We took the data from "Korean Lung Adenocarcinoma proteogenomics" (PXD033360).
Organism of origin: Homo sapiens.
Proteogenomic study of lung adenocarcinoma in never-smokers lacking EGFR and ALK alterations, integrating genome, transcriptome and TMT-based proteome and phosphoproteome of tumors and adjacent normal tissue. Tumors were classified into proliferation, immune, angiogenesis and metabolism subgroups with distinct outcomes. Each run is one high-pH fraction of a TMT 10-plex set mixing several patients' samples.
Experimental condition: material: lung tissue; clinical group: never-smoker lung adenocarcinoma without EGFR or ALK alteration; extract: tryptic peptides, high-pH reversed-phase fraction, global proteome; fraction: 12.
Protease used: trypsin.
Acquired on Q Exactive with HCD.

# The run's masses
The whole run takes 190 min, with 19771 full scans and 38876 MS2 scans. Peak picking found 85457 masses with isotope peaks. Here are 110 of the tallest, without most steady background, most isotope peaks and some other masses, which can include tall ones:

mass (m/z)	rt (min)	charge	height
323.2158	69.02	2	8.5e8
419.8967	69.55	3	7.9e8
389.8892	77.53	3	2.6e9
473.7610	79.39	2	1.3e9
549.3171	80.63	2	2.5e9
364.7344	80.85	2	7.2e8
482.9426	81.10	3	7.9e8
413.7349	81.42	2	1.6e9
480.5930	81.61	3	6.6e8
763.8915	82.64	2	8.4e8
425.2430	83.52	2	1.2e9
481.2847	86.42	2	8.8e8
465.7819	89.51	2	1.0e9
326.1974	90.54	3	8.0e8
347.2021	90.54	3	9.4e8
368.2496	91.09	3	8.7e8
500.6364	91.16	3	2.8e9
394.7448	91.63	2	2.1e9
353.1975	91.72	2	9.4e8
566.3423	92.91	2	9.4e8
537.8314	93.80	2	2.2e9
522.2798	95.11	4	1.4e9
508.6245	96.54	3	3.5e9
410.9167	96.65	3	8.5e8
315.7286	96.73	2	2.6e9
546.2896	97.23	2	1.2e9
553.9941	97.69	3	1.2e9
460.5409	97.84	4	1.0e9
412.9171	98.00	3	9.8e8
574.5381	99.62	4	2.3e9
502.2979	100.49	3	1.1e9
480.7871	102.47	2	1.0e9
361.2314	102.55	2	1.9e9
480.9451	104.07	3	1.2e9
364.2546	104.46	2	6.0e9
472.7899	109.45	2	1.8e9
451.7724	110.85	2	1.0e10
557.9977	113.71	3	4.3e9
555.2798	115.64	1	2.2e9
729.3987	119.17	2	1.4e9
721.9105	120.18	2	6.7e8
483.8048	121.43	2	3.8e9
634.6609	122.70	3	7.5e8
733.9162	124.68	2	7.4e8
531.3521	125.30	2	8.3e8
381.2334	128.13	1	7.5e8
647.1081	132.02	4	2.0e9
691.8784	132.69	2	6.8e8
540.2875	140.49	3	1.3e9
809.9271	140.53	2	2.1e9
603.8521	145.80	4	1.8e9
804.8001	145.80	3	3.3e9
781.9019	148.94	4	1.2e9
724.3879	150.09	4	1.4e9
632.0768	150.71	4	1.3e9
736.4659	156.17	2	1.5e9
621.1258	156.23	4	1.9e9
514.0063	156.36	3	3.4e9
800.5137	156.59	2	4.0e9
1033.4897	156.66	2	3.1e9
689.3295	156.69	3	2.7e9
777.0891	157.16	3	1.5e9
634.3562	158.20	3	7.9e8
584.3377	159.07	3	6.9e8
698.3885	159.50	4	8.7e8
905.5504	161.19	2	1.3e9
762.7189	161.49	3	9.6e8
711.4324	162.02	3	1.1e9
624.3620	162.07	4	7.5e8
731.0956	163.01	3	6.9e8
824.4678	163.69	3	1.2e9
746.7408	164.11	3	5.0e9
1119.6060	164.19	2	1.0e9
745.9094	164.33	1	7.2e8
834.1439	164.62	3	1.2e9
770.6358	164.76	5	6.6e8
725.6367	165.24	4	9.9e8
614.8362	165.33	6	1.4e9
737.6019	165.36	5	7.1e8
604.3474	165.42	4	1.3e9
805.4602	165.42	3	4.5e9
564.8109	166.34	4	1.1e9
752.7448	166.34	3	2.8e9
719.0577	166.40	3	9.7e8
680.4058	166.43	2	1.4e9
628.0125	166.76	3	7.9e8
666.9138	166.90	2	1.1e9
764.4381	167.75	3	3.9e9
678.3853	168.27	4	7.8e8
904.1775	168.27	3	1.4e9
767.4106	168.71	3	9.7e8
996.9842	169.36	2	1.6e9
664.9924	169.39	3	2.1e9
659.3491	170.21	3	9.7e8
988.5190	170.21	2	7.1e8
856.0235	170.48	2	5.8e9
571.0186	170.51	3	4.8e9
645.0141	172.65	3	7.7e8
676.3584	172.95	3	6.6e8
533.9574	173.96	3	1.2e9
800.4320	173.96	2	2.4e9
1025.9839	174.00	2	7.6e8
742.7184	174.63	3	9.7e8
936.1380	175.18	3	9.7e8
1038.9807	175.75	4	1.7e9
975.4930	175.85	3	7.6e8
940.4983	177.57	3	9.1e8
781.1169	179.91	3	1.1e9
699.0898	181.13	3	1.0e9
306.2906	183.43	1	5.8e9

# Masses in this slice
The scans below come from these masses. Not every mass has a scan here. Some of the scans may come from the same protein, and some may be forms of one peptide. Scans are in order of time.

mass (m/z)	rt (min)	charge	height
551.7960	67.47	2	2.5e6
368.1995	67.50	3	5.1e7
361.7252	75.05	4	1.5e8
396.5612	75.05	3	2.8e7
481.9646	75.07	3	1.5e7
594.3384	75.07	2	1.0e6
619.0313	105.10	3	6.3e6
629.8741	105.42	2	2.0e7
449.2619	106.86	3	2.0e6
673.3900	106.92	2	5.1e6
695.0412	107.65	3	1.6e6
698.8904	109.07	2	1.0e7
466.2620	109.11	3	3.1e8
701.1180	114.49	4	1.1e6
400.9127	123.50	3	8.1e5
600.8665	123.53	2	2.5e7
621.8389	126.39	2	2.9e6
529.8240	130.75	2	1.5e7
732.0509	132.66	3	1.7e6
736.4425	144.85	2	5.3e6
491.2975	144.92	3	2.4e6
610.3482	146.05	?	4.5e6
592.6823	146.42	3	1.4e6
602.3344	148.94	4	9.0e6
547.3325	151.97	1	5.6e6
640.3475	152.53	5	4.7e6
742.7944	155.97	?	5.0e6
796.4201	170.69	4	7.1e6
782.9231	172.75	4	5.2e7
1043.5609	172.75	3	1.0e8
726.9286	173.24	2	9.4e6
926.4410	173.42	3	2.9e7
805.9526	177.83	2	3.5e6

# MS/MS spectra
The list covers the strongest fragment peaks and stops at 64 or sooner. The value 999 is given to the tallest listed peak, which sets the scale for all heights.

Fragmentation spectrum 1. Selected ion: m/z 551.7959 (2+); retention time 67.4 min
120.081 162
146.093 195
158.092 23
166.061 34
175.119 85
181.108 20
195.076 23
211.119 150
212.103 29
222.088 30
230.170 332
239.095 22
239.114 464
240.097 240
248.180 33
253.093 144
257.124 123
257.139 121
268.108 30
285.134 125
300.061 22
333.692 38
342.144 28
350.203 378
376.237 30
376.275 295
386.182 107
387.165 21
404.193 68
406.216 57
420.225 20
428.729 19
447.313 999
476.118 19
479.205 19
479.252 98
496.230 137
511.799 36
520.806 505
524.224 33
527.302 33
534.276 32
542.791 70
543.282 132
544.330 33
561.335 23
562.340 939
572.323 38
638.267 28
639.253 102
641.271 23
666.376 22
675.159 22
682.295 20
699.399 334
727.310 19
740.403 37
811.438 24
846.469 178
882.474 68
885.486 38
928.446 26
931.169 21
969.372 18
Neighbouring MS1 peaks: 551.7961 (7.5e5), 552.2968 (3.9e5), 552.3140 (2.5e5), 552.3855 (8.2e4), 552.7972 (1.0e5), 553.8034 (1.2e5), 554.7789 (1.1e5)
Fragment ions:
mz,ion
120.081,F immonium
230.170,intact tag
239.114,b(2)-H2O
240.097,b(2)-NH3
253.093,internal HD
257.124,b(2)
257.139,internal FH-CO
285.134,internal FH
350.203,y(4)++
376.275,y(1)
386.182,b(3)-H2O
387.165,b(3)-NH3
404.193,b(3)
447.313,y(2)
479.252,y(6)-NH3++
524.224,b(4)-NH3
542.791,prec-H2O++
543.282,prec-NH3++
544.330,y(3)-H2O
562.340,y(3)
638.267,b(5)-H2O
639.253,b(5)-NH3
699.399,y(4)
727.310,b(6)
846.469,y(5)
Sequence: QQFHDAK[+229.1629]
How sure: 0.98

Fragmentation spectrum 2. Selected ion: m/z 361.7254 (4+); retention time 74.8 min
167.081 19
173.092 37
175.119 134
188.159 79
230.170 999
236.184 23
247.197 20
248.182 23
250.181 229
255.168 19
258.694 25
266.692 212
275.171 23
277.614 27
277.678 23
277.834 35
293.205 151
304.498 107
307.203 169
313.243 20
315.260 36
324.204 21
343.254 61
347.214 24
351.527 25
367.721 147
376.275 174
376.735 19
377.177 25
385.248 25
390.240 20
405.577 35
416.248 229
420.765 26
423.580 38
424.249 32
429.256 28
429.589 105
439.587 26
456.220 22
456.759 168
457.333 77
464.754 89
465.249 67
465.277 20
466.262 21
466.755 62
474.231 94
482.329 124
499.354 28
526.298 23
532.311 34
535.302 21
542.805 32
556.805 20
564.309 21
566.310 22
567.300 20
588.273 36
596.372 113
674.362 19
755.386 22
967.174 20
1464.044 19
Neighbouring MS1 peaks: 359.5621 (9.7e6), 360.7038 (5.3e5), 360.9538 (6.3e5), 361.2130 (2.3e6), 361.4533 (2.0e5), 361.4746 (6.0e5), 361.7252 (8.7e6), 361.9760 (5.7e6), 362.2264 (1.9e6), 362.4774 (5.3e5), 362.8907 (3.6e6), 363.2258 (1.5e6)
Fragment ions:
mz,ion
230.170,intact tag
250.181,b(2)++
266.692,y(2)++
277.834,y(5)+++
307.203,b(3)++
315.260,a(1)
324.204,y(3)++
343.254,b(1)
347.214,b(4)-NH3++
367.721,y(4)++
376.275,y(1)
390.240,b(5)-H2O++
416.248,y(5)++
456.220,internal PSDR
456.759,b(6)++
464.754,y(6)-NH3++
482.329,b(2)-NH3
499.354,b(2)
526.298,b(7)-NH3++
542.805,y(7)-NH3++
596.372,b(3)-NH3
Sequence: [+229.1629]-LRNPSDRK[+229.1629]
How sure: 0.99

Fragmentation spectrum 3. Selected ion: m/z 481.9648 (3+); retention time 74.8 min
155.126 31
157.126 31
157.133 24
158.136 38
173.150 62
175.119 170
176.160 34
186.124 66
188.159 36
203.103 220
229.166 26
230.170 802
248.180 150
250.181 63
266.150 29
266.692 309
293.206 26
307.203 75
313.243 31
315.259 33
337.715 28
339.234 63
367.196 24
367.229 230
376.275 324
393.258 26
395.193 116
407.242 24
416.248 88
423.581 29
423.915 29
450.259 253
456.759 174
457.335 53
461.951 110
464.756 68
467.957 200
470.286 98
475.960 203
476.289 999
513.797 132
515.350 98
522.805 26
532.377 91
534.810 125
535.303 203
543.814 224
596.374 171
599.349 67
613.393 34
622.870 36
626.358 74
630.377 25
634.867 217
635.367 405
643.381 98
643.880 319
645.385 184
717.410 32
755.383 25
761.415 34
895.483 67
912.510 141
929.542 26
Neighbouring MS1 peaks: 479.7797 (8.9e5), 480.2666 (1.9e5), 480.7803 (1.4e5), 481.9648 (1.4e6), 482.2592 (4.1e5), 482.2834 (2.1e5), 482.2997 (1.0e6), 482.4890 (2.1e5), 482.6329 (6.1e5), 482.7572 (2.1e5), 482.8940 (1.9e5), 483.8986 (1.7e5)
The same neutral mass as scan 2, in a different charge state and at about the same time. Recurring here: that scan's b(2)++, b(3)++, b(6)++, y(1), y(2)++ and y(5)++.
Fragment ions:
mz,ion
230.170,intact tag
250.181,b(2)++
266.692,y(2)++
307.203,b(3)++
315.259,a(1)
376.275,y(1)
407.242,y(5)-H2O++
416.248,y(5)++
456.759,b(6)++
464.756,y(6)-NH3++
475.960,prec-H2O+++
476.289,prec-NH3+++
515.350,y(2)-NH3
532.377,y(2)
534.810,b(7)++
596.374,b(3)-NH3
613.393,b(3)
630.377,y(3)-NH3
717.410,y(4)-NH3
895.483,b(6)-NH3
912.510,b(6)
Sequence: [+229.1629]-LRNPSDRK[+229.1629]
How sure: 0.85
Other possibilities: something else (prob. 0.15)

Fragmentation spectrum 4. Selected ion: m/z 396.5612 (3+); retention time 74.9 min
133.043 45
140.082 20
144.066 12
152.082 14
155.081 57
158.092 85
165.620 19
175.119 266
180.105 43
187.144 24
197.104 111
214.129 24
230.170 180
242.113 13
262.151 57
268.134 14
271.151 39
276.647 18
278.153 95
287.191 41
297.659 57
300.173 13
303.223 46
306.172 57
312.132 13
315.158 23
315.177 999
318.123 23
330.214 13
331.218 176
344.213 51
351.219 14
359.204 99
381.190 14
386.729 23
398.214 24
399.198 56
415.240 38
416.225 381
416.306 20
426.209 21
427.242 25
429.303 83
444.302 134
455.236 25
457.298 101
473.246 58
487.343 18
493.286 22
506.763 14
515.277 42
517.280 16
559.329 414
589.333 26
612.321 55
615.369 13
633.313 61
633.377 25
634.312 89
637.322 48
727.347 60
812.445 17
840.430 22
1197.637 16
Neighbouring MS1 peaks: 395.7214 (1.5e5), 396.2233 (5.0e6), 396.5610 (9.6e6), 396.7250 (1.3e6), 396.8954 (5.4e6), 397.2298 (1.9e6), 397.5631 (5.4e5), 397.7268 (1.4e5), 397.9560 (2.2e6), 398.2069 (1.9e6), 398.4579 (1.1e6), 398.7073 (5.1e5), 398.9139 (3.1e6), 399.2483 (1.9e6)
Fragment ions:
mz,ion
155.081,internal GP
158.092,y(1)-NH3
175.119,y(1)
180.105,y(3)++
214.129,internal GR
230.170,intact tag
242.113,internal GPS
262.151,y(2)
271.151,internal GRG
278.153,y(5)-NH3++
303.223,a(1)
306.172,y(6)-H2O++
315.177,y(6)++
331.218,b(1)
359.204,y(3)
386.729,b(5)++
398.214,y(4)-H2O
399.198,y(4)-NH3
415.240,b(6)++
416.225,y(4)
416.306,a(2)
444.302,b(2)
559.329,b(3)
612.321,y(6)-NH3
727.347,y(7)-NH3
812.445,b(6)-NH3
840.430,y(8)-NH3
Sequence: [+229.1629]-TLDGRGPSR
How sure: 0.99

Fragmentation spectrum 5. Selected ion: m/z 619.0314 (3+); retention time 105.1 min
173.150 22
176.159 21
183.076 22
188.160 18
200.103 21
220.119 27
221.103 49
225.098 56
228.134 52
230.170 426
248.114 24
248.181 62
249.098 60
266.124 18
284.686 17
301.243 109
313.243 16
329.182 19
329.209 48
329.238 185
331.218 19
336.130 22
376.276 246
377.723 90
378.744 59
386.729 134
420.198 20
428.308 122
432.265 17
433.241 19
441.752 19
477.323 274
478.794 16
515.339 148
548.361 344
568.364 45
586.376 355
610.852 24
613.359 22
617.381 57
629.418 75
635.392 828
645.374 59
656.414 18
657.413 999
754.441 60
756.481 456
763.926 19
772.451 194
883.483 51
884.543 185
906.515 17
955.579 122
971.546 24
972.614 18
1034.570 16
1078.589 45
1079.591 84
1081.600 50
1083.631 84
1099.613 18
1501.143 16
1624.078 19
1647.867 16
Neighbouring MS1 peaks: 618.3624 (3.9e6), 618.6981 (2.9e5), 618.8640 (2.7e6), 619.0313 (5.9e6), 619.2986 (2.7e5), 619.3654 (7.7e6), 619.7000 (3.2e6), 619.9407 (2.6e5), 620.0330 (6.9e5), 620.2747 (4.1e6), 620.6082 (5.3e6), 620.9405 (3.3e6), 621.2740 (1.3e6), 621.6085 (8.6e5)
Fragment ions:
mz,ion
200.103,internal QA
225.098,internal HS
228.134,internal VQ
230.170,intact tag
266.124,internal QH
301.243,a(1)
329.182,internal VSAA
329.238,b(1)
376.276,y(1)
377.723,y(5)-H2O++
386.729,y(5)++
428.308,b(2)
441.752,y(6)-H2O++
477.323,y(2)
515.339,b(3)
548.361,y(3)
568.364,b(4)-H2O
586.376,b(4)
610.852,b(10)++
613.359,prec-NH3+++
617.381,y(4)-H2O
629.418,a(5)
635.392,y(4)
657.413,b(5)
754.441,y(5)-H2O
756.481,b(6)
763.926,y(13)++
772.451,y(5)
883.483,y(6)-NH3
884.543,b(7)
955.579,b(8)
971.546,y(7)
1081.600,y(8)-H2O
1083.631,b(9)
1099.613,y(8)
Sequence: [+229.1629]-VVSAAVQAQHSATK[+229.1629]
How sure: 0.99

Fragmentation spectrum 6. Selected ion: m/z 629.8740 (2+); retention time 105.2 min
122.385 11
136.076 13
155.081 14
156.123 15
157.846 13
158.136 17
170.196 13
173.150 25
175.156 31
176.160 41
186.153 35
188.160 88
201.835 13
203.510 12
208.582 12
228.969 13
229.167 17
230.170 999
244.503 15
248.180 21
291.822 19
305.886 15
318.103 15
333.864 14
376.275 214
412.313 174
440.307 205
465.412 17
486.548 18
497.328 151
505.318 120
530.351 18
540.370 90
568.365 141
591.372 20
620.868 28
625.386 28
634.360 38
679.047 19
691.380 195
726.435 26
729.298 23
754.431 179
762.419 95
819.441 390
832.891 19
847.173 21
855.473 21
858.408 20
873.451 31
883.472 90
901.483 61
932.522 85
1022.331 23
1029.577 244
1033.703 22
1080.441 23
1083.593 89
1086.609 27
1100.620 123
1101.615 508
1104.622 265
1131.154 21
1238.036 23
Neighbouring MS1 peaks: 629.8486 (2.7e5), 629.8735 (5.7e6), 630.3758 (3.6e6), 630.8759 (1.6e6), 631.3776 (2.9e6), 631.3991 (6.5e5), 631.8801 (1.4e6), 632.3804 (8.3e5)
Fragment ions:
mz,ion
230.170,intact tag
376.275,y(1)
412.313,a(2)
440.307,b(2)
497.328,b(3)
505.318,y(2)
540.370,a(4)
568.365,b(4)
620.868,prec-H2O++
625.386,b(5)
634.360,y(3)
691.380,y(4)
726.435,a(6)
754.431,b(6)
762.419,y(5)
819.441,y(6)
855.473,a(7)
883.472,b(7)
932.522,y(7)
Sequence: [+229.1629]-PIGAGEEK[+229.1629]
How sure: 0.99

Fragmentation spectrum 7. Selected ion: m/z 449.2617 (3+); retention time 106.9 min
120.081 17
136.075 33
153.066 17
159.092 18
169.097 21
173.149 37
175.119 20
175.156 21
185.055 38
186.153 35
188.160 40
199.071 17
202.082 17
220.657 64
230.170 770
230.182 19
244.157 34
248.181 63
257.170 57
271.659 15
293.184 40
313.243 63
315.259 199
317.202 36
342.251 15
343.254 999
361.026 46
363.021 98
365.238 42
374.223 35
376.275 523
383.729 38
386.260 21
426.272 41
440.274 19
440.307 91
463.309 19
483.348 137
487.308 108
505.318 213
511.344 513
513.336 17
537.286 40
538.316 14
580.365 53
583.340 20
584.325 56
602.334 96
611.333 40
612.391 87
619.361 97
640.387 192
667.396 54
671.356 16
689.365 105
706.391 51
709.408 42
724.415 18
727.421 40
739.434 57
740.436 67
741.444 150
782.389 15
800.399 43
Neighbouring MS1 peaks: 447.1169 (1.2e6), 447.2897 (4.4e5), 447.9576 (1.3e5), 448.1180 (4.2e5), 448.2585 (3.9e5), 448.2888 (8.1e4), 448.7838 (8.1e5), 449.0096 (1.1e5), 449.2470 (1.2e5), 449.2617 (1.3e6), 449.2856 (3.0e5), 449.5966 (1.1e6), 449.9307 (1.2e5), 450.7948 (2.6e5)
Fragment ions:
mz,ion
169.097,internal PA
202.082,internal SN
230.170,intact tag
244.157,y(2)-H2O++
315.259,a(1)
343.254,b(1)
376.275,y(1)
440.307,b(2)
483.348,a(3)
487.308,y(2)-H2O
505.318,y(2)
511.344,b(3)
602.334,y(3)-NH3
612.391,a(4)
619.361,y(3)
640.387,b(4)
689.365,y(4)-NH3
706.391,y(4)
709.408,b(5)-H2O
727.421,b(5)
Sequence: [+229.1629]-LPAESNEK[+229.1629]
How sure: 0.99

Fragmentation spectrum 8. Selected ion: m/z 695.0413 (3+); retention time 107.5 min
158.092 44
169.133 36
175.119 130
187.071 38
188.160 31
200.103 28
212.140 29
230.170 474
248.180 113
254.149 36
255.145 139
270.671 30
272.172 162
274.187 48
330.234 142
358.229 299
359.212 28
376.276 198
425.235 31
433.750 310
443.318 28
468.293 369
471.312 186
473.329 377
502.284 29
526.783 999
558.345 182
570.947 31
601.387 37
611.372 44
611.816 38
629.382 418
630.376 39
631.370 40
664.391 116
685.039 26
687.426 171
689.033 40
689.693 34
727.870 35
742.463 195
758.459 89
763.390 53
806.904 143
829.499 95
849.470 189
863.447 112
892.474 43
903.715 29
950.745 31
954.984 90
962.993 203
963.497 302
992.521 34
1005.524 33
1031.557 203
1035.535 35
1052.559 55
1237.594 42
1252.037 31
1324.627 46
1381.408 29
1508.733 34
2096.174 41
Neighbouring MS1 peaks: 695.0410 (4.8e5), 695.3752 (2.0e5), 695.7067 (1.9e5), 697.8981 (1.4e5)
Fragment ions:
mz,ion
158.092,y(1)-NH3
175.119,y(1)
187.071,internal GE
230.170,intact tag
255.145,y(2)-NH3
272.172,y(2)
330.234,a(1)
358.229,b(1)
425.235,y(8)-NH3++
433.750,y(8)++
443.318,a(2)
468.293,y(4)
471.312,b(2)
526.783,y(10)++
558.345,b(3)
601.387,a(4)
611.372,b(4)-H2O
629.382,b(4)
664.391,y(6)-NH3
689.033,prec-H2O+++
727.870,y(14)++
742.463,b(5)
763.390,y(15)++
806.904,y(16)++
829.499,b(6)
849.470,y(8)-NH3
863.447,y(17)++
1031.557,b(8)
1035.535,y(10)-NH3
1052.559,y(10)
1237.594,y(12)-NH3
1324.627,y(13)-NH3
1508.733,y(15)-NH3
Sequence: [+229.1629]-QLSALSSDGEGQGRPVPR
How sure: 0.99

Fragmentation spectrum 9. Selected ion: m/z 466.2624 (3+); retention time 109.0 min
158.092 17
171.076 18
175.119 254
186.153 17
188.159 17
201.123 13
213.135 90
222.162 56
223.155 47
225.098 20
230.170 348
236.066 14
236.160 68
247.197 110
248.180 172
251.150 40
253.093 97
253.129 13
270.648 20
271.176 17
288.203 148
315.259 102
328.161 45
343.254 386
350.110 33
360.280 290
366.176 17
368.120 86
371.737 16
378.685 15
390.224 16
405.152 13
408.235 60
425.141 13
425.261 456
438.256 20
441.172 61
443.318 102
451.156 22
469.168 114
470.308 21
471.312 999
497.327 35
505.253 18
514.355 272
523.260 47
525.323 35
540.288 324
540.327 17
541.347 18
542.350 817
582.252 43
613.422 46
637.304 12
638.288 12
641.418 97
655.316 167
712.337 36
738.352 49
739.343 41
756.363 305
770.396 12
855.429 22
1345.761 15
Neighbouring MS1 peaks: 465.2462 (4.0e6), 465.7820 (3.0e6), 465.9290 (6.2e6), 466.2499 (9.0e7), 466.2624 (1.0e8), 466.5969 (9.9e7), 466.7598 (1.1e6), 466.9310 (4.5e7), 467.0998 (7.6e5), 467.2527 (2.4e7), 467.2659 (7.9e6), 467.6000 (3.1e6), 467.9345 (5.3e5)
Fragment ions:
mz,ion
158.092,y(1)-NH3
175.119,y(1)
201.123,internal VT
213.135,y(3)++
223.155,internal HI-CO
225.098,internal DH-CO
230.170,intact tag
251.150,internal HI
253.093,internal DH
270.648,y(4)++
271.176,y(2)-NH3
288.203,y(2)
315.259,a(1)
328.161,y(5)++
343.254,b(1)
366.176,internal DHI
368.120,internal DDH
378.685,y(6)++
408.235,y(3)-NH3
425.261,y(3)
443.318,a(2)
469.168,internal TDDH
471.312,b(2)
514.355,a(3)
523.260,y(4)-NH3
525.323,b(3)-NH3
540.288,y(4)
542.350,b(3)
613.422,a(4)
637.304,y(5)-H2O
638.288,y(5)-NH3
641.418,b(4)
655.316,y(5)
738.352,y(6)-H2O
739.343,y(6)-NH3
756.363,y(6)
855.429,y(7)
Sequence: [+229.1629]-LQAVTDDHIR
How sure: 0.99

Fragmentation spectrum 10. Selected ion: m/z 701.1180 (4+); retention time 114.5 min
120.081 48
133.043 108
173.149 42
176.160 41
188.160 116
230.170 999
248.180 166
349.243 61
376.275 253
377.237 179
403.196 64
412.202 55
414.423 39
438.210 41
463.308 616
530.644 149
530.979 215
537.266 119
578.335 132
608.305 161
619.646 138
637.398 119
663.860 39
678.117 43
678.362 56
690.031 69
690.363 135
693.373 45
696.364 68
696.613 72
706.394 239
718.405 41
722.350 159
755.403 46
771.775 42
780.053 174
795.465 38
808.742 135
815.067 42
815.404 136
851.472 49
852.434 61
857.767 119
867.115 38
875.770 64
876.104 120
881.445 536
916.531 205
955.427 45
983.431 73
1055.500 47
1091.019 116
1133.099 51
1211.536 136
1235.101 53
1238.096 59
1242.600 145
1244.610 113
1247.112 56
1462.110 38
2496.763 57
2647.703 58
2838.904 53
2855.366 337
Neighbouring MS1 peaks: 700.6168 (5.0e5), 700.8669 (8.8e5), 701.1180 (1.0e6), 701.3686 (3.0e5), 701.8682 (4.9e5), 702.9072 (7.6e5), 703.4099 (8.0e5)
Fragment ions:
mz,ion
120.081,F immonium
133.043,C(cam) immonium
230.170,intact tag
349.243,a(1)
376.275,y(1)
377.237,b(1)
463.308,y(2)
530.644,y(10)+++
530.979,y(10)+++ M+1
537.266,b(2)
578.335,y(3)
608.305,b(3)
637.398,y(8)++
696.364,prec-H2O++++
696.613,prec-NH3++++
706.394,y(5)
722.350,b(4)
755.403,y(16)+++
780.053,b(16)+++
795.465,y(10)++
808.742,y(17)+++
851.472,y(11)-NH3++
916.531,y(7)
955.427,a(6)
983.431,b(6)
1211.536,b(8)
Sequence: [+229.1629]-FC[+57.0215]ANTC[+57.0215]VEC[+57.0215]RK[+229.1629]PIGADSK[+229.1629] via the M+1 peak
How sure: 0.99

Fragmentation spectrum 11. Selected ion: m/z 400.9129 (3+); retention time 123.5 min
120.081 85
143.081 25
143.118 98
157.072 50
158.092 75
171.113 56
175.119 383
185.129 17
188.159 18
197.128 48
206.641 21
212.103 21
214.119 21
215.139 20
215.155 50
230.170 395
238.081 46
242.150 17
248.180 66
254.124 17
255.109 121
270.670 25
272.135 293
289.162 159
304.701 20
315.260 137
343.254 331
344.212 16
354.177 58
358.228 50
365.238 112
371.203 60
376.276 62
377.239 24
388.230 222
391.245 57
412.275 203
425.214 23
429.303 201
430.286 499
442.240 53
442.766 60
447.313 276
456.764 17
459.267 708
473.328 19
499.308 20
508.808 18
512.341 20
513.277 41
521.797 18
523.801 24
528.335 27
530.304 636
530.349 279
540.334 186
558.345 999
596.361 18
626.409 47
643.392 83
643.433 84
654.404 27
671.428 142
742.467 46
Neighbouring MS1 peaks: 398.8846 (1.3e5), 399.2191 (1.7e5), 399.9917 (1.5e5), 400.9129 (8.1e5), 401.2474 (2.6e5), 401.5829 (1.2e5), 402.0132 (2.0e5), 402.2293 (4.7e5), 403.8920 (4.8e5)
Fragment ions:
mz,ion
143.081,internal AA
143.118,internal AV-CO
158.092,y(1)-NH3
171.113,internal AV
175.119,y(1)
185.129,internal LA
214.119,internal VN
230.170,intact tag
242.150,internal QL
272.135,y(2)-NH3
289.162,y(2)
315.260,a(1)
343.254,b(1)
371.203,y(3)-NH3
388.230,y(3)
412.275,b(2)-H2O
430.286,b(2)
442.240,y(4)-NH3
459.267,y(4)
513.277,y(5)-NH3
530.304,y(5)
530.349,a(3)
540.334,b(3)-H2O
558.345,b(3)
643.392,y(6)
643.433,a(4)
654.404,b(4)-NH3
671.428,b(4)
742.467,b(5)
Sequence: [+229.1629]-ISQLAAVNR
How sure: 0.99

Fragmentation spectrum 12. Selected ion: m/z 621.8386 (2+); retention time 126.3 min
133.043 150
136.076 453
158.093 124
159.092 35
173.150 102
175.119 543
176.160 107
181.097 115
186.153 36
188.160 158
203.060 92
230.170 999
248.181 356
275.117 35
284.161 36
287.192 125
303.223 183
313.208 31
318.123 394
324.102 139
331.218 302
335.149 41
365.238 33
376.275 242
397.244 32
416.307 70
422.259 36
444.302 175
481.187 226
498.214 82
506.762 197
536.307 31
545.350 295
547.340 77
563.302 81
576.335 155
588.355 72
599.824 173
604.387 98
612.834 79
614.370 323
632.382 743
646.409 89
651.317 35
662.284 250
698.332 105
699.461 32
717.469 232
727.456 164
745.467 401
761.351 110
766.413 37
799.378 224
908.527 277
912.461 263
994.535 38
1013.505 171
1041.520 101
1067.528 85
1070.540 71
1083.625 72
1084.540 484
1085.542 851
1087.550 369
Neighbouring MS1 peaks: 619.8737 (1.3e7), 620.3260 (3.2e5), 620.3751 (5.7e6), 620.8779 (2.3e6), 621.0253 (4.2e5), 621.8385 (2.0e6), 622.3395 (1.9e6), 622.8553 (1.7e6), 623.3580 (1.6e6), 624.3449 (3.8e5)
Fragment ions:
mz,ion
133.043,C(cam) immonium
136.076,Y immonium
158.093,y(1)-NH3
175.119,y(1)
230.170,intact tag
303.223,a(1)
318.123,y(2)-NH3
324.102,internal YC[+57.0215]
331.218,b(1)
335.149,y(2)
416.307,a(2)
444.302,b(2)
481.187,y(3)-NH3
498.214,y(3)
545.350,b(3)
604.387,a(4)
612.834,prec-H2O++
614.370,b(4)-H2O
632.382,b(4)
698.332,y(5)
717.469,a(5)
727.456,b(5)-H2O
745.467,b(5)
799.378,y(6)
908.527,b(6)
912.461,y(7)
Sequence: [+229.1629]-TLTSIYC[+57.0215]R
How sure: 0.99

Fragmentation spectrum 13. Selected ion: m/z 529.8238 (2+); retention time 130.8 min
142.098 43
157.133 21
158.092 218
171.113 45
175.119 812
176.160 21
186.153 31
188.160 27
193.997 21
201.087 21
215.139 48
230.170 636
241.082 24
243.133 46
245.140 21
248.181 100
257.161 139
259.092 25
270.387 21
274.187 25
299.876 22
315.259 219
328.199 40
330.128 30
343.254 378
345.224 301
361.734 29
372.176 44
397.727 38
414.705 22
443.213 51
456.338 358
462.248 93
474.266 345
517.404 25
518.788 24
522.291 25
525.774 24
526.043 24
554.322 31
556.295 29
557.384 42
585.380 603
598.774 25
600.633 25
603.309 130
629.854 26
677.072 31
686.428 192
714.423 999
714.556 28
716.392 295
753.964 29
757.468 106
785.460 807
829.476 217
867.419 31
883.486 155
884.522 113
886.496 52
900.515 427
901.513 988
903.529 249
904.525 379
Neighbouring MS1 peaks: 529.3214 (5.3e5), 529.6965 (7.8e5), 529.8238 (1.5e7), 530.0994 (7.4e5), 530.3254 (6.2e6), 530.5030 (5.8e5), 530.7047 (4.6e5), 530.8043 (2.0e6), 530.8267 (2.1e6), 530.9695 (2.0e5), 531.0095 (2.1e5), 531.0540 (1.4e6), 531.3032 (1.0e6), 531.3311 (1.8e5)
Fragment ions:
mz,ion
158.092,y(1)-NH3
171.113,internal AV
175.119,y(1)
201.087,internal EA
215.139,internal LE-CO
230.170,intact tag
241.082,internal EE-H2O
243.133,internal LE
257.161,y(2)-NH3
259.092,internal EE
274.187,y(2)
315.259,a(1)
328.199,y(3)-NH3
330.128,internal EEA
343.254,b(1)
345.224,y(3)
372.176,internal LEE
443.213,internal LEEA
456.338,b(2)
474.266,y(4)
557.384,a(3)
585.380,b(3)
603.309,y(5)
686.428,a(4)
714.423,b(4)
716.392,y(6)
757.468,a(5)
785.460,b(5)
884.522,b(6)
Sequence: [+229.1629]-LLEEAVR
How sure: 0.99

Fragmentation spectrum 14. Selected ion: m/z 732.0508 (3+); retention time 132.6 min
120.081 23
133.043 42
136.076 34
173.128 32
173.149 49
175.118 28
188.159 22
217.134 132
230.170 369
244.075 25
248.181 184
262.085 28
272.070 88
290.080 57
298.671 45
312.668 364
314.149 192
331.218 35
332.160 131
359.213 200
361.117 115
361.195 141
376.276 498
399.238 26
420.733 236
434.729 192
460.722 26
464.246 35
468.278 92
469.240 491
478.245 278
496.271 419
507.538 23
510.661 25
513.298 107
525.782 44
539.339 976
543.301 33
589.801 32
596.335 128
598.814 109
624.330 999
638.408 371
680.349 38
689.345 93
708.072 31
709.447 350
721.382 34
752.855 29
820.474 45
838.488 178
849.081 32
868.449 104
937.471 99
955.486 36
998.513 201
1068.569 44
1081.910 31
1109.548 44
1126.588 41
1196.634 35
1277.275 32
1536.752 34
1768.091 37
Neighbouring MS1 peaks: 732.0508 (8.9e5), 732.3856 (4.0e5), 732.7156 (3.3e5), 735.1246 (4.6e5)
Fragment ions:
mz,ion
120.081,F immonium
133.043,C(cam) immonium
136.076,Y immonium
230.170,intact tag
262.085,internal C[+57.0215]E-CO
272.070,internal C[+57.0215]E-H2O
290.080,internal C[+57.0215]E
312.668,b(3)++
314.149,internal PFS-H2O
331.218,a(1)
332.160,internal PFS
359.213,b(1)
361.117,internal C[+57.0215]EA
361.195,b(4)++
376.276,y(1)
434.729,b(5)++
468.278,a(2)
469.240,b(6)-H2O++
478.245,b(6)++
496.271,b(2)
525.782,b(7)-H2O++
539.339,y(2)
596.335,a(3)
598.814,b(8)++
624.330,b(3)
638.408,y(3)
709.447,y(4)
721.382,b(4)
820.474,y(5)-H2O
838.488,y(5)
868.449,b(5)
937.471,b(6)-H2O
955.486,b(6)
998.513,y(6)
1068.569,b(7)
1109.548,y(7)-NH3
1196.634,b(8)
Sequence: [+229.1629]-EHQPFSLQC[+57.0215]EAVYK[+229.1629]
How sure: 0.99

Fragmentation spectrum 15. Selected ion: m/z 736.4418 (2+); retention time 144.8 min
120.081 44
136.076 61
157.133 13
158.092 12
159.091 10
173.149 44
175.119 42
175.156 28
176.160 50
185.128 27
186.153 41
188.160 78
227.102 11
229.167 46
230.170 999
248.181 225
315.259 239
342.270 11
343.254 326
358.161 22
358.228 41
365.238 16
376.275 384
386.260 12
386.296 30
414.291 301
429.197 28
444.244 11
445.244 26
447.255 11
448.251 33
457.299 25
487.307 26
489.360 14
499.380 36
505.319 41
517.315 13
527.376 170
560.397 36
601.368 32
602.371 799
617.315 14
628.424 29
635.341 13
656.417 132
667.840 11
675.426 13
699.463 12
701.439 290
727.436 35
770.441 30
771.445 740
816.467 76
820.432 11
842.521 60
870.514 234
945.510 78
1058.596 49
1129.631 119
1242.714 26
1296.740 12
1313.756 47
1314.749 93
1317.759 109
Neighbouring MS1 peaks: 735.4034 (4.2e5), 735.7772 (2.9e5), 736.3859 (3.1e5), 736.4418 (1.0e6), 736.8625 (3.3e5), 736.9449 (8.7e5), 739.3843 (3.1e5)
Fragment ions:
mz,ion
157.133,internal AL-CO
185.128,internal AL
227.102,internal PE
230.170,intact tag
315.259,a(1)
343.254,b(1)
358.161,internal LED
376.275,y(1)
386.296,a(2)
414.291,b(2)
429.197,internal ALED
487.307,y(2)-H2O
499.380,a(3)
505.319,y(2)
527.376,b(3)
602.371,y(3)
628.424,a(4)
656.417,b(4)
701.439,y(4)
727.436,prec-H2O++
771.445,b(5)
816.467,y(5)
842.521,a(6)
870.514,b(6)
945.510,y(6)
1058.596,y(7)
1129.631,y(8)
Sequence: [+229.1629]-IALEDVPEK[+229.1629]
How sure: 0.99

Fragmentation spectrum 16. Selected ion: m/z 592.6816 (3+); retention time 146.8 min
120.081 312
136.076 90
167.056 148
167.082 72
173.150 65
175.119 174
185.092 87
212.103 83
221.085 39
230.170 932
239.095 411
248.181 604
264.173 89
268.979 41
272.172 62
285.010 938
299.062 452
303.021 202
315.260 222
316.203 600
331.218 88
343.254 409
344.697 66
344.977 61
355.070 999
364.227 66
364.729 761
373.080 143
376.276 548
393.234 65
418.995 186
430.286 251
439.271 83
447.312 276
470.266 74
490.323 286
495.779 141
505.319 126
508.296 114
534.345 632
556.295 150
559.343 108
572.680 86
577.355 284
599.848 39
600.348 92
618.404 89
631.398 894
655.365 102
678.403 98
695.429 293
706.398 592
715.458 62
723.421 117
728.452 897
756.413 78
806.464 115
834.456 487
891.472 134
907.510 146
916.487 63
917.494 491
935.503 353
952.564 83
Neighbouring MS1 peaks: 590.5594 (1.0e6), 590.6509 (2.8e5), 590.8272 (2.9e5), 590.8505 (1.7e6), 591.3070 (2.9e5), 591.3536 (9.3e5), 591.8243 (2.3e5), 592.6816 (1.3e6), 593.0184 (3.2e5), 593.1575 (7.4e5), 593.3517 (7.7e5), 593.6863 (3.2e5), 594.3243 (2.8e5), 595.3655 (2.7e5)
Fragment ions:
mz,ion
120.081,F immonium
167.082,internal PS-H2O
185.092,internal PS
230.170,intact tag
315.260,a(1)
316.203,y(4)++
343.254,b(1)
364.729,y(5)++
376.276,y(1)
430.286,y(2)-NH3
447.312,y(2)
490.323,b(2)
534.345,y(3)
559.343,b(3)-H2O
577.355,b(3)
600.348,y(9)++
631.398,y(4)
678.403,a(4)
706.398,b(4)
728.452,y(5)
806.464,a(5)
834.456,b(5)
907.510,a(6)
917.494,b(6)-H2O
935.503,b(6)
Sequence: [+229.1629]-IFSEQTIPPSAK[+229.1629]
How sure: 0.99

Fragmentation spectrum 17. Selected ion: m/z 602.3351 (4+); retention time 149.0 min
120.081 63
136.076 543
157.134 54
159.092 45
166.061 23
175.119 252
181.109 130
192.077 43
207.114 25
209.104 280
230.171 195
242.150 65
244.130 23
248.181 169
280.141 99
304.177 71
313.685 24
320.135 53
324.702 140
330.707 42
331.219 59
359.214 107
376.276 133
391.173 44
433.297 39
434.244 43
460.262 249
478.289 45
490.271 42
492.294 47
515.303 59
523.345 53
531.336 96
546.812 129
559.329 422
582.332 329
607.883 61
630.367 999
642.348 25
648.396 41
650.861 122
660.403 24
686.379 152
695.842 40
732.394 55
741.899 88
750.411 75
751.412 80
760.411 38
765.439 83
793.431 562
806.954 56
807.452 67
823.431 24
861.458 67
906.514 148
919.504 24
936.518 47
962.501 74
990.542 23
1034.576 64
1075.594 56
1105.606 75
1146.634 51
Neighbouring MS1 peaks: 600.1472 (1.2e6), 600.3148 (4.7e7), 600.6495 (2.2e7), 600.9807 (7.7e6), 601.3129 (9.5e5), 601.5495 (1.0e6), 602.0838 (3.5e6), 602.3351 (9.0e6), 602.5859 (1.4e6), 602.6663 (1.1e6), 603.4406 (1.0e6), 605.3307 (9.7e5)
Fragment ions: no ion series assigned
Sequence: unknown

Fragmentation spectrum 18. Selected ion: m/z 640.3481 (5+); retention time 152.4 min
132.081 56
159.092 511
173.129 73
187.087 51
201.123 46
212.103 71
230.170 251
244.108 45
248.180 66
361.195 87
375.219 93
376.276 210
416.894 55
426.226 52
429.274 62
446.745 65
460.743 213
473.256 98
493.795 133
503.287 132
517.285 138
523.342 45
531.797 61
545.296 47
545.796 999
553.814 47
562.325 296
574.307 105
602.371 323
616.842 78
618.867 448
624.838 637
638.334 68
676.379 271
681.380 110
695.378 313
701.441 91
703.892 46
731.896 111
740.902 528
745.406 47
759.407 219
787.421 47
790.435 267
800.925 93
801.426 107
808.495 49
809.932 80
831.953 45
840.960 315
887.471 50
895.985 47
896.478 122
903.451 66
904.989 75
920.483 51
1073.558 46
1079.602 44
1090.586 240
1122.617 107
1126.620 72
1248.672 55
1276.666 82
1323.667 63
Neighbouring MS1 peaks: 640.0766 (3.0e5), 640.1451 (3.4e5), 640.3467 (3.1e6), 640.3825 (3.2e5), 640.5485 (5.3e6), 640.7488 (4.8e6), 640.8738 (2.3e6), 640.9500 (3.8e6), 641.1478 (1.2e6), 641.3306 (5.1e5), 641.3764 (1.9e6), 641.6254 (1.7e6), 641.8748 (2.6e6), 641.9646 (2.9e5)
Fragment ions:
mz,ion
159.092,W immonium
173.129,internal TV-CO
201.123,internal TV
230.170,intact tag
244.108,internal GW
361.195,b(4)++
375.219,y(7)+++
376.276,y(1)
429.274,y(5)++
460.743,b(6)++
493.795,y(6)++
517.285,b(7)++
545.796,b(8)++
553.814,y(7)-NH3++
562.325,y(7)++
602.371,y(3)
618.867,y(8)++
676.379,y(9)++
695.378,b(10)++
701.441,y(4)
731.896,y(10)-H2O++
740.902,y(10)++
759.407,b(11)++
790.435,y(11)++
800.925,b(12)-H2O++
801.426,b(12)-H2O++ M+1
809.932,b(12)++
831.953,y(12)-H2O++
840.960,y(12)++
895.985,y(13)-H2O++
896.478,y(13)-NH3++
903.451,b(6)-NH3
904.989,y(13)++
920.483,b(6)
1073.558,b(8)-NH3
1090.586,b(8)
1248.672,a(9)
1276.666,b(9)
Sequence: [+229.1629]-GYRDAQIGWIQTVEDLHERVPEK[+229.1629]
How sure: 0.99

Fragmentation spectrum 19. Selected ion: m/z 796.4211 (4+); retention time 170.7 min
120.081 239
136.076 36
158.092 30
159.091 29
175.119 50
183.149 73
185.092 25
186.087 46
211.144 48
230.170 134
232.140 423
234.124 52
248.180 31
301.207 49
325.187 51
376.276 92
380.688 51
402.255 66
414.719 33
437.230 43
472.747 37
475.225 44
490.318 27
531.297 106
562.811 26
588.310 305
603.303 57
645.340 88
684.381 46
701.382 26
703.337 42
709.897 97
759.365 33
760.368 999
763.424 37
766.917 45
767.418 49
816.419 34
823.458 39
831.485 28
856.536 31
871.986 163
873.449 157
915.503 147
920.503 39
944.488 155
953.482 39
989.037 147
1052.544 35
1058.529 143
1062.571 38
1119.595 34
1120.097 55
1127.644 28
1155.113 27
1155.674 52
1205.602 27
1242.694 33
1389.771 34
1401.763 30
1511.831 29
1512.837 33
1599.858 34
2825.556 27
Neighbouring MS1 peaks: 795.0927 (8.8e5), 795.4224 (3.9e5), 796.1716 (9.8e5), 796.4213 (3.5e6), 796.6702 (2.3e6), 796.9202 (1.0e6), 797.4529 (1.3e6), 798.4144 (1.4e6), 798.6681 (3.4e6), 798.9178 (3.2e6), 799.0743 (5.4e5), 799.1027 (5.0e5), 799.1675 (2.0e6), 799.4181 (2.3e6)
Fragment ions:
mz,ion
120.081,F immonium
158.092,y(1)-NH3
175.119,y(1)
183.149,internal PL-CO
185.092,internal SP
186.087,internal AN
211.144,internal PL
230.170,intact tag
232.140,y(2)
301.207,b(1)
325.187,internal PLN
402.255,b(2)
475.225,y(5)
531.297,b(3)
588.310,y(6)
645.340,b(4)
701.382,y(13)-NH3++
703.337,y(7)
709.897,y(13)++
760.368,b(5)
766.917,y(14)++
767.418,y(14)++ M+1
816.419,y(8)
823.458,y(15)++
871.986,y(16)++
873.449,b(6)
915.503,y(17)++
944.488,b(7)
953.482,y(9)
989.037,y(18)++
1052.544,y(10)
1058.529,b(8)
1062.571,y(19)++
1119.595,y(20)++
1120.097,y(20)++ M+1
1155.113,y(21)++
1205.602,b(9)
1401.763,y(13)-NH3
Sequence: [+229.1629]-ATENDIANFFSPLNPIRVHIDIGADGR via the M+1 peak
How sure: 0.99

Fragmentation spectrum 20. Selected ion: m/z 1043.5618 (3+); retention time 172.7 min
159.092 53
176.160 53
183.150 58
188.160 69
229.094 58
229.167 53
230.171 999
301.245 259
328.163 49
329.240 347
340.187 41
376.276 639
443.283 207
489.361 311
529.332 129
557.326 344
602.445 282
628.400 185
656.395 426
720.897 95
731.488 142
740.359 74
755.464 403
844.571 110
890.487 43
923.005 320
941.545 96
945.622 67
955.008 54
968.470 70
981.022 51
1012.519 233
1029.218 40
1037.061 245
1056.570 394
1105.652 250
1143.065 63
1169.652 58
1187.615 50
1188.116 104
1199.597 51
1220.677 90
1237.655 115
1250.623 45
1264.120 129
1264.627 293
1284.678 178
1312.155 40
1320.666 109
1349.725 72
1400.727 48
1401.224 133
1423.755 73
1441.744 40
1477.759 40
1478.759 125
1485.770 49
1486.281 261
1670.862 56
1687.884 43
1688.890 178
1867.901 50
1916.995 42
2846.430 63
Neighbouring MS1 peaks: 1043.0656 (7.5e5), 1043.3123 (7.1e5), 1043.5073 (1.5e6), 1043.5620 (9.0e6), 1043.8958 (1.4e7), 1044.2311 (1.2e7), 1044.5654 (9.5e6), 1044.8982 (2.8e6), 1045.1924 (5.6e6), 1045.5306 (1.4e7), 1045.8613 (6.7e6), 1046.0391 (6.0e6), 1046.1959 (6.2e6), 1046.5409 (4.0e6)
Fragment ions:
mz,ion
159.092,W immonium
229.094,internal NN
230.171,intact tag
301.245,a(1)
328.163,internal NNV
329.240,b(1)
340.187,internal PLE
376.276,y(1)
443.283,b(2)
489.361,y(2)
529.332,a(3)
557.326,b(3)
602.445,y(3)
628.400,a(4)
656.395,b(4)
720.897,b(10)++
731.488,y(4)
755.464,b(5)
844.571,y(5)
890.487,b(13)++
923.005,y(13)++
941.545,b(6)
945.622,y(6)
955.008,b(14)++
1012.519,b(15)++
1037.061,y(15)++
1056.570,b(7)
1105.652,y(7)
1143.065,b(17)++
1169.652,b(8)
1187.615,y(17)++
1188.116,y(17)++ M+1
1199.597,b(18)++
1220.677,y(8)
1264.120,b(19)++
1264.627,b(19)++ M+1
1284.678,b(9)
1312.155,b(20)-NH3++
1320.666,b(20)++
1349.725,y(9)
1400.727,y(21)++
1401.224,y(21)++ M+1
1423.755,b(10)-NH3
1478.759,y(10)
1688.890,y(12)
Sequence: [+229.1629]-VNNVVWDLDRPLEEDC[+57.0215]TLELLK[+229.1629]
How sure: 0.99

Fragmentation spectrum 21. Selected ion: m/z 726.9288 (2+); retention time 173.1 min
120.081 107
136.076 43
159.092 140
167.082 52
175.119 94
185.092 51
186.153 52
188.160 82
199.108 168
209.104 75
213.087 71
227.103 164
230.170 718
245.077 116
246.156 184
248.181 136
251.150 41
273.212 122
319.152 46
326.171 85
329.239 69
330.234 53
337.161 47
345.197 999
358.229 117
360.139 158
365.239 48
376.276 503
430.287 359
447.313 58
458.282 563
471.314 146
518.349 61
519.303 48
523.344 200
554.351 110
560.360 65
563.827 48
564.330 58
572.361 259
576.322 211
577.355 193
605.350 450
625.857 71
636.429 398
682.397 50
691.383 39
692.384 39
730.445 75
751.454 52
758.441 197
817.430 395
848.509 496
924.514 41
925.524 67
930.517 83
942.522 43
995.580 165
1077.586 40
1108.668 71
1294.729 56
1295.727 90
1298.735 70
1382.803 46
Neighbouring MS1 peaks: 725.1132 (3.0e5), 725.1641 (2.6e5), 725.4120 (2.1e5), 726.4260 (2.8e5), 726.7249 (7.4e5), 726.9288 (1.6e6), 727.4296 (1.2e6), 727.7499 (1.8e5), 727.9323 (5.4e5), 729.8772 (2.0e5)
Fragment ions:
mz,ion
120.081,F immonium
185.092,internal PD-CO
213.087,internal PD
230.170,intact tag
326.171,internal PDL
345.197,b(1)
376.276,y(1)
430.287,a(2)
458.282,b(2)
523.344,y(2)
577.355,a(3)
605.350,b(3)
636.429,y(3)
751.454,y(4)
817.430,b(5)
848.509,y(5)
930.517,b(6)
995.580,y(6)
1077.586,b(7)
1108.668,y(7)
Sequence: [+229.1629]-DIFPDLFK[+229.1629]
How sure: 0.99

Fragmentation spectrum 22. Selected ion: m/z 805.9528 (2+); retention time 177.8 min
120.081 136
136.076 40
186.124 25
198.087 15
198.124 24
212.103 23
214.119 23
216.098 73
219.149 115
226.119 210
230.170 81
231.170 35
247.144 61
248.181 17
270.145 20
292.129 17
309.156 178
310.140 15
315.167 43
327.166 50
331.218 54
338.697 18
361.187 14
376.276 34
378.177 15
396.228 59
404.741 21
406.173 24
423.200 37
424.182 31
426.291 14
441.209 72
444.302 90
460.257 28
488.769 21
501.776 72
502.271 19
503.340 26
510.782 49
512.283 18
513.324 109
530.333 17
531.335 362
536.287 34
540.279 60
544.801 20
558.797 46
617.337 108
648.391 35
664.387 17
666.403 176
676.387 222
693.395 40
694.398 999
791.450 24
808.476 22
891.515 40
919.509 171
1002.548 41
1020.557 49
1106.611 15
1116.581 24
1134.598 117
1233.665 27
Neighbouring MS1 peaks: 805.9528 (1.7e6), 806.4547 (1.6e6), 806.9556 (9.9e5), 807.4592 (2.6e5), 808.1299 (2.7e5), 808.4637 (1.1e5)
Fragment ions:
mz,ion
120.081,F immonium
136.076,Y immonium
186.124,internal NV-CO
198.087,internal TN-H2O
198.124,internal PQ-CO
214.119,internal NV
216.098,internal TN
219.149,internal VF-CO
226.119,internal PQ
230.170,intact tag
231.170,y(2)
247.144,internal VF
309.156,internal PQT-H2O
315.167,internal TNV
327.166,internal PQT
331.218,b(1)
361.187,internal NVF
426.291,b(2)-H2O
441.209,internal PQTN
444.302,b(2)
460.257,internal NVFV
503.340,a(3)
513.324,b(3)-H2O
531.335,b(3)
540.279,internal PQTNV
666.403,a(4)
676.387,b(4)-H2O
694.398,b(4)
791.450,b(5)
891.515,a(6)
919.509,b(6)
1002.548,b(7)-H2O
1020.557,b(7)
1106.611,a(8)
1116.581,b(8)-H2O
1134.598,b(8)
1233.665,b(9)
Sequence: [+229.1629]-TLSYPQTNVFVI
How sure: 0.99

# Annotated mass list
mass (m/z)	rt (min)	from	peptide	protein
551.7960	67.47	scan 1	QQFHDAK[+229.1629]	TARS1
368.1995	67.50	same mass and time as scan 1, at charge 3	QQFHDAK[+229.1629]	TARS1
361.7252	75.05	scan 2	[+229.1629]-LRNPSDRK[+229.1629]	VAPA
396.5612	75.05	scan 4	[+229.1629]-TLDGRGPSR	BLVRB
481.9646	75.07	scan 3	[+229.1629]-LRNPSDRK[+229.1629]	VAPA
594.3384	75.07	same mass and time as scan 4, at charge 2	[+229.1629]-TLDGRGPSR	BLVRB
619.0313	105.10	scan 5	[+229.1629]-VVSAAVQAQHSATK[+229.1629]	RAB3GAP2
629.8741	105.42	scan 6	[+229.1629]-PIGAGEEK[+229.1629]	TARS1
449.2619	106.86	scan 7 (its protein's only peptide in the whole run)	[+229.1629]-LPAESNEK[+229.1629]	OSBP (rests on one peptide)
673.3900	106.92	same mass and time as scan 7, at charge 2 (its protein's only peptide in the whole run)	[+229.1629]-LPAESNEK[+229.1629]	OSBP (rests on one peptide)
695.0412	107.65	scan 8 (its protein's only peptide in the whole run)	[+229.1629]-QLSALSSDGEGQGRPVPR	ABCC3 (rests on one peptide)
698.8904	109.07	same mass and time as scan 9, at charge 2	[+229.1629]-LQAVTDDHIR	BLVRB
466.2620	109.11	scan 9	[+229.1629]-LQAVTDDHIR	BLVRB
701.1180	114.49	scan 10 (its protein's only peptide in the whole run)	[+229.1629]-FC[+57.0215]ANTC[+57.0215]VEC[+57.0215]RK[+229.1629]PIGADSK[+229.1629] via the M+1 peak	FHL1 (or a close relative) (rests on one peptide)
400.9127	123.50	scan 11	[+229.1629]-ISQLAAVNR	PML
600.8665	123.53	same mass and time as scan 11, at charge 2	[+229.1629]-ISQLAAVNR	PML
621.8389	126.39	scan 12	[+229.1629]-TLTSIYC[+57.0215]R	PML
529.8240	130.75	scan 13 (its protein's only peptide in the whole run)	[+229.1629]-LLEEAVR	LSR (or a close relative) (rests on one peptide)
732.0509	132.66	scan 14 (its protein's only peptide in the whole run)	[+229.1629]-EHQPFSLQC[+57.0215]EAVYK[+229.1629]	ITGA5 (rests on one peptide)
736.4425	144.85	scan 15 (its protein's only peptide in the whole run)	[+229.1629]-IALEDVPEK[+229.1629]	RNMT (rests on one peptide)
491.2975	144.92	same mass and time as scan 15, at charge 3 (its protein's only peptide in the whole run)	[+229.1629]-IALEDVPEK[+229.1629]	RNMT (rests on one peptide)
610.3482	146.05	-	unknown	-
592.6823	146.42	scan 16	[+229.1629]-IFSEQTIPPSAK[+229.1629]	IDH3G
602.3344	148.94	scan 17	unknown	-
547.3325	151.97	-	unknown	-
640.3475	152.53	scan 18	[+229.1629]-GYRDAQIGWIQTVEDLHERVPEK[+229.1629]	RAB3GAP2
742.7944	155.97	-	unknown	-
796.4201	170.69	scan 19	[+229.1629]-ATENDIANFFSPLNPIRVHIDIGADGR via the M+1 peak	HNRNPH3
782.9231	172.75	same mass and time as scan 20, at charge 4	[+229.1629]-VNNVVWDLDRPLEEDC[+57.0215]TLELLK[+229.1629]	TARS1
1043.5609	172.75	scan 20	[+229.1629]-VNNVVWDLDRPLEEDC[+57.0215]TLELLK[+229.1629]	TARS1
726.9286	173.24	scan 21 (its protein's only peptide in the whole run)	[+229.1629]-DIFPDLFK[+229.1629]	NSMCE3 (rests on one peptide)
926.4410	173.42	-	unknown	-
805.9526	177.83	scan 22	[+229.1629]-TLSYPQTNVFVI	RHOG

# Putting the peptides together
- Scans 1, 6 and 20: 3 peptides of Threonine--tRNA ligase 1, cytoplasmic (TARS1, P26639). These scans cover residues 19-26, 122-143 and 639-645 of its 723 residues.
- Scans 4 and 9: 2 peptides of Flavin reductase (NADPH) (BLVRB, P30043). These scans cover residues 125-134 and 166-174 of its 206 residues.
- Scans 5 and 18: 2 peptides of Rab3 GTPase-activating protein non-catalytic subunit (RAB3GAP2, Q9H2M9). These scans cover residues 424-446 and 1220-1233 of its 1393 residues.
- Scans 11 and 12: 2 peptides of Protein PML (PML, P29590). These scans cover residues 198-205 and 624-632 of its 882 residues.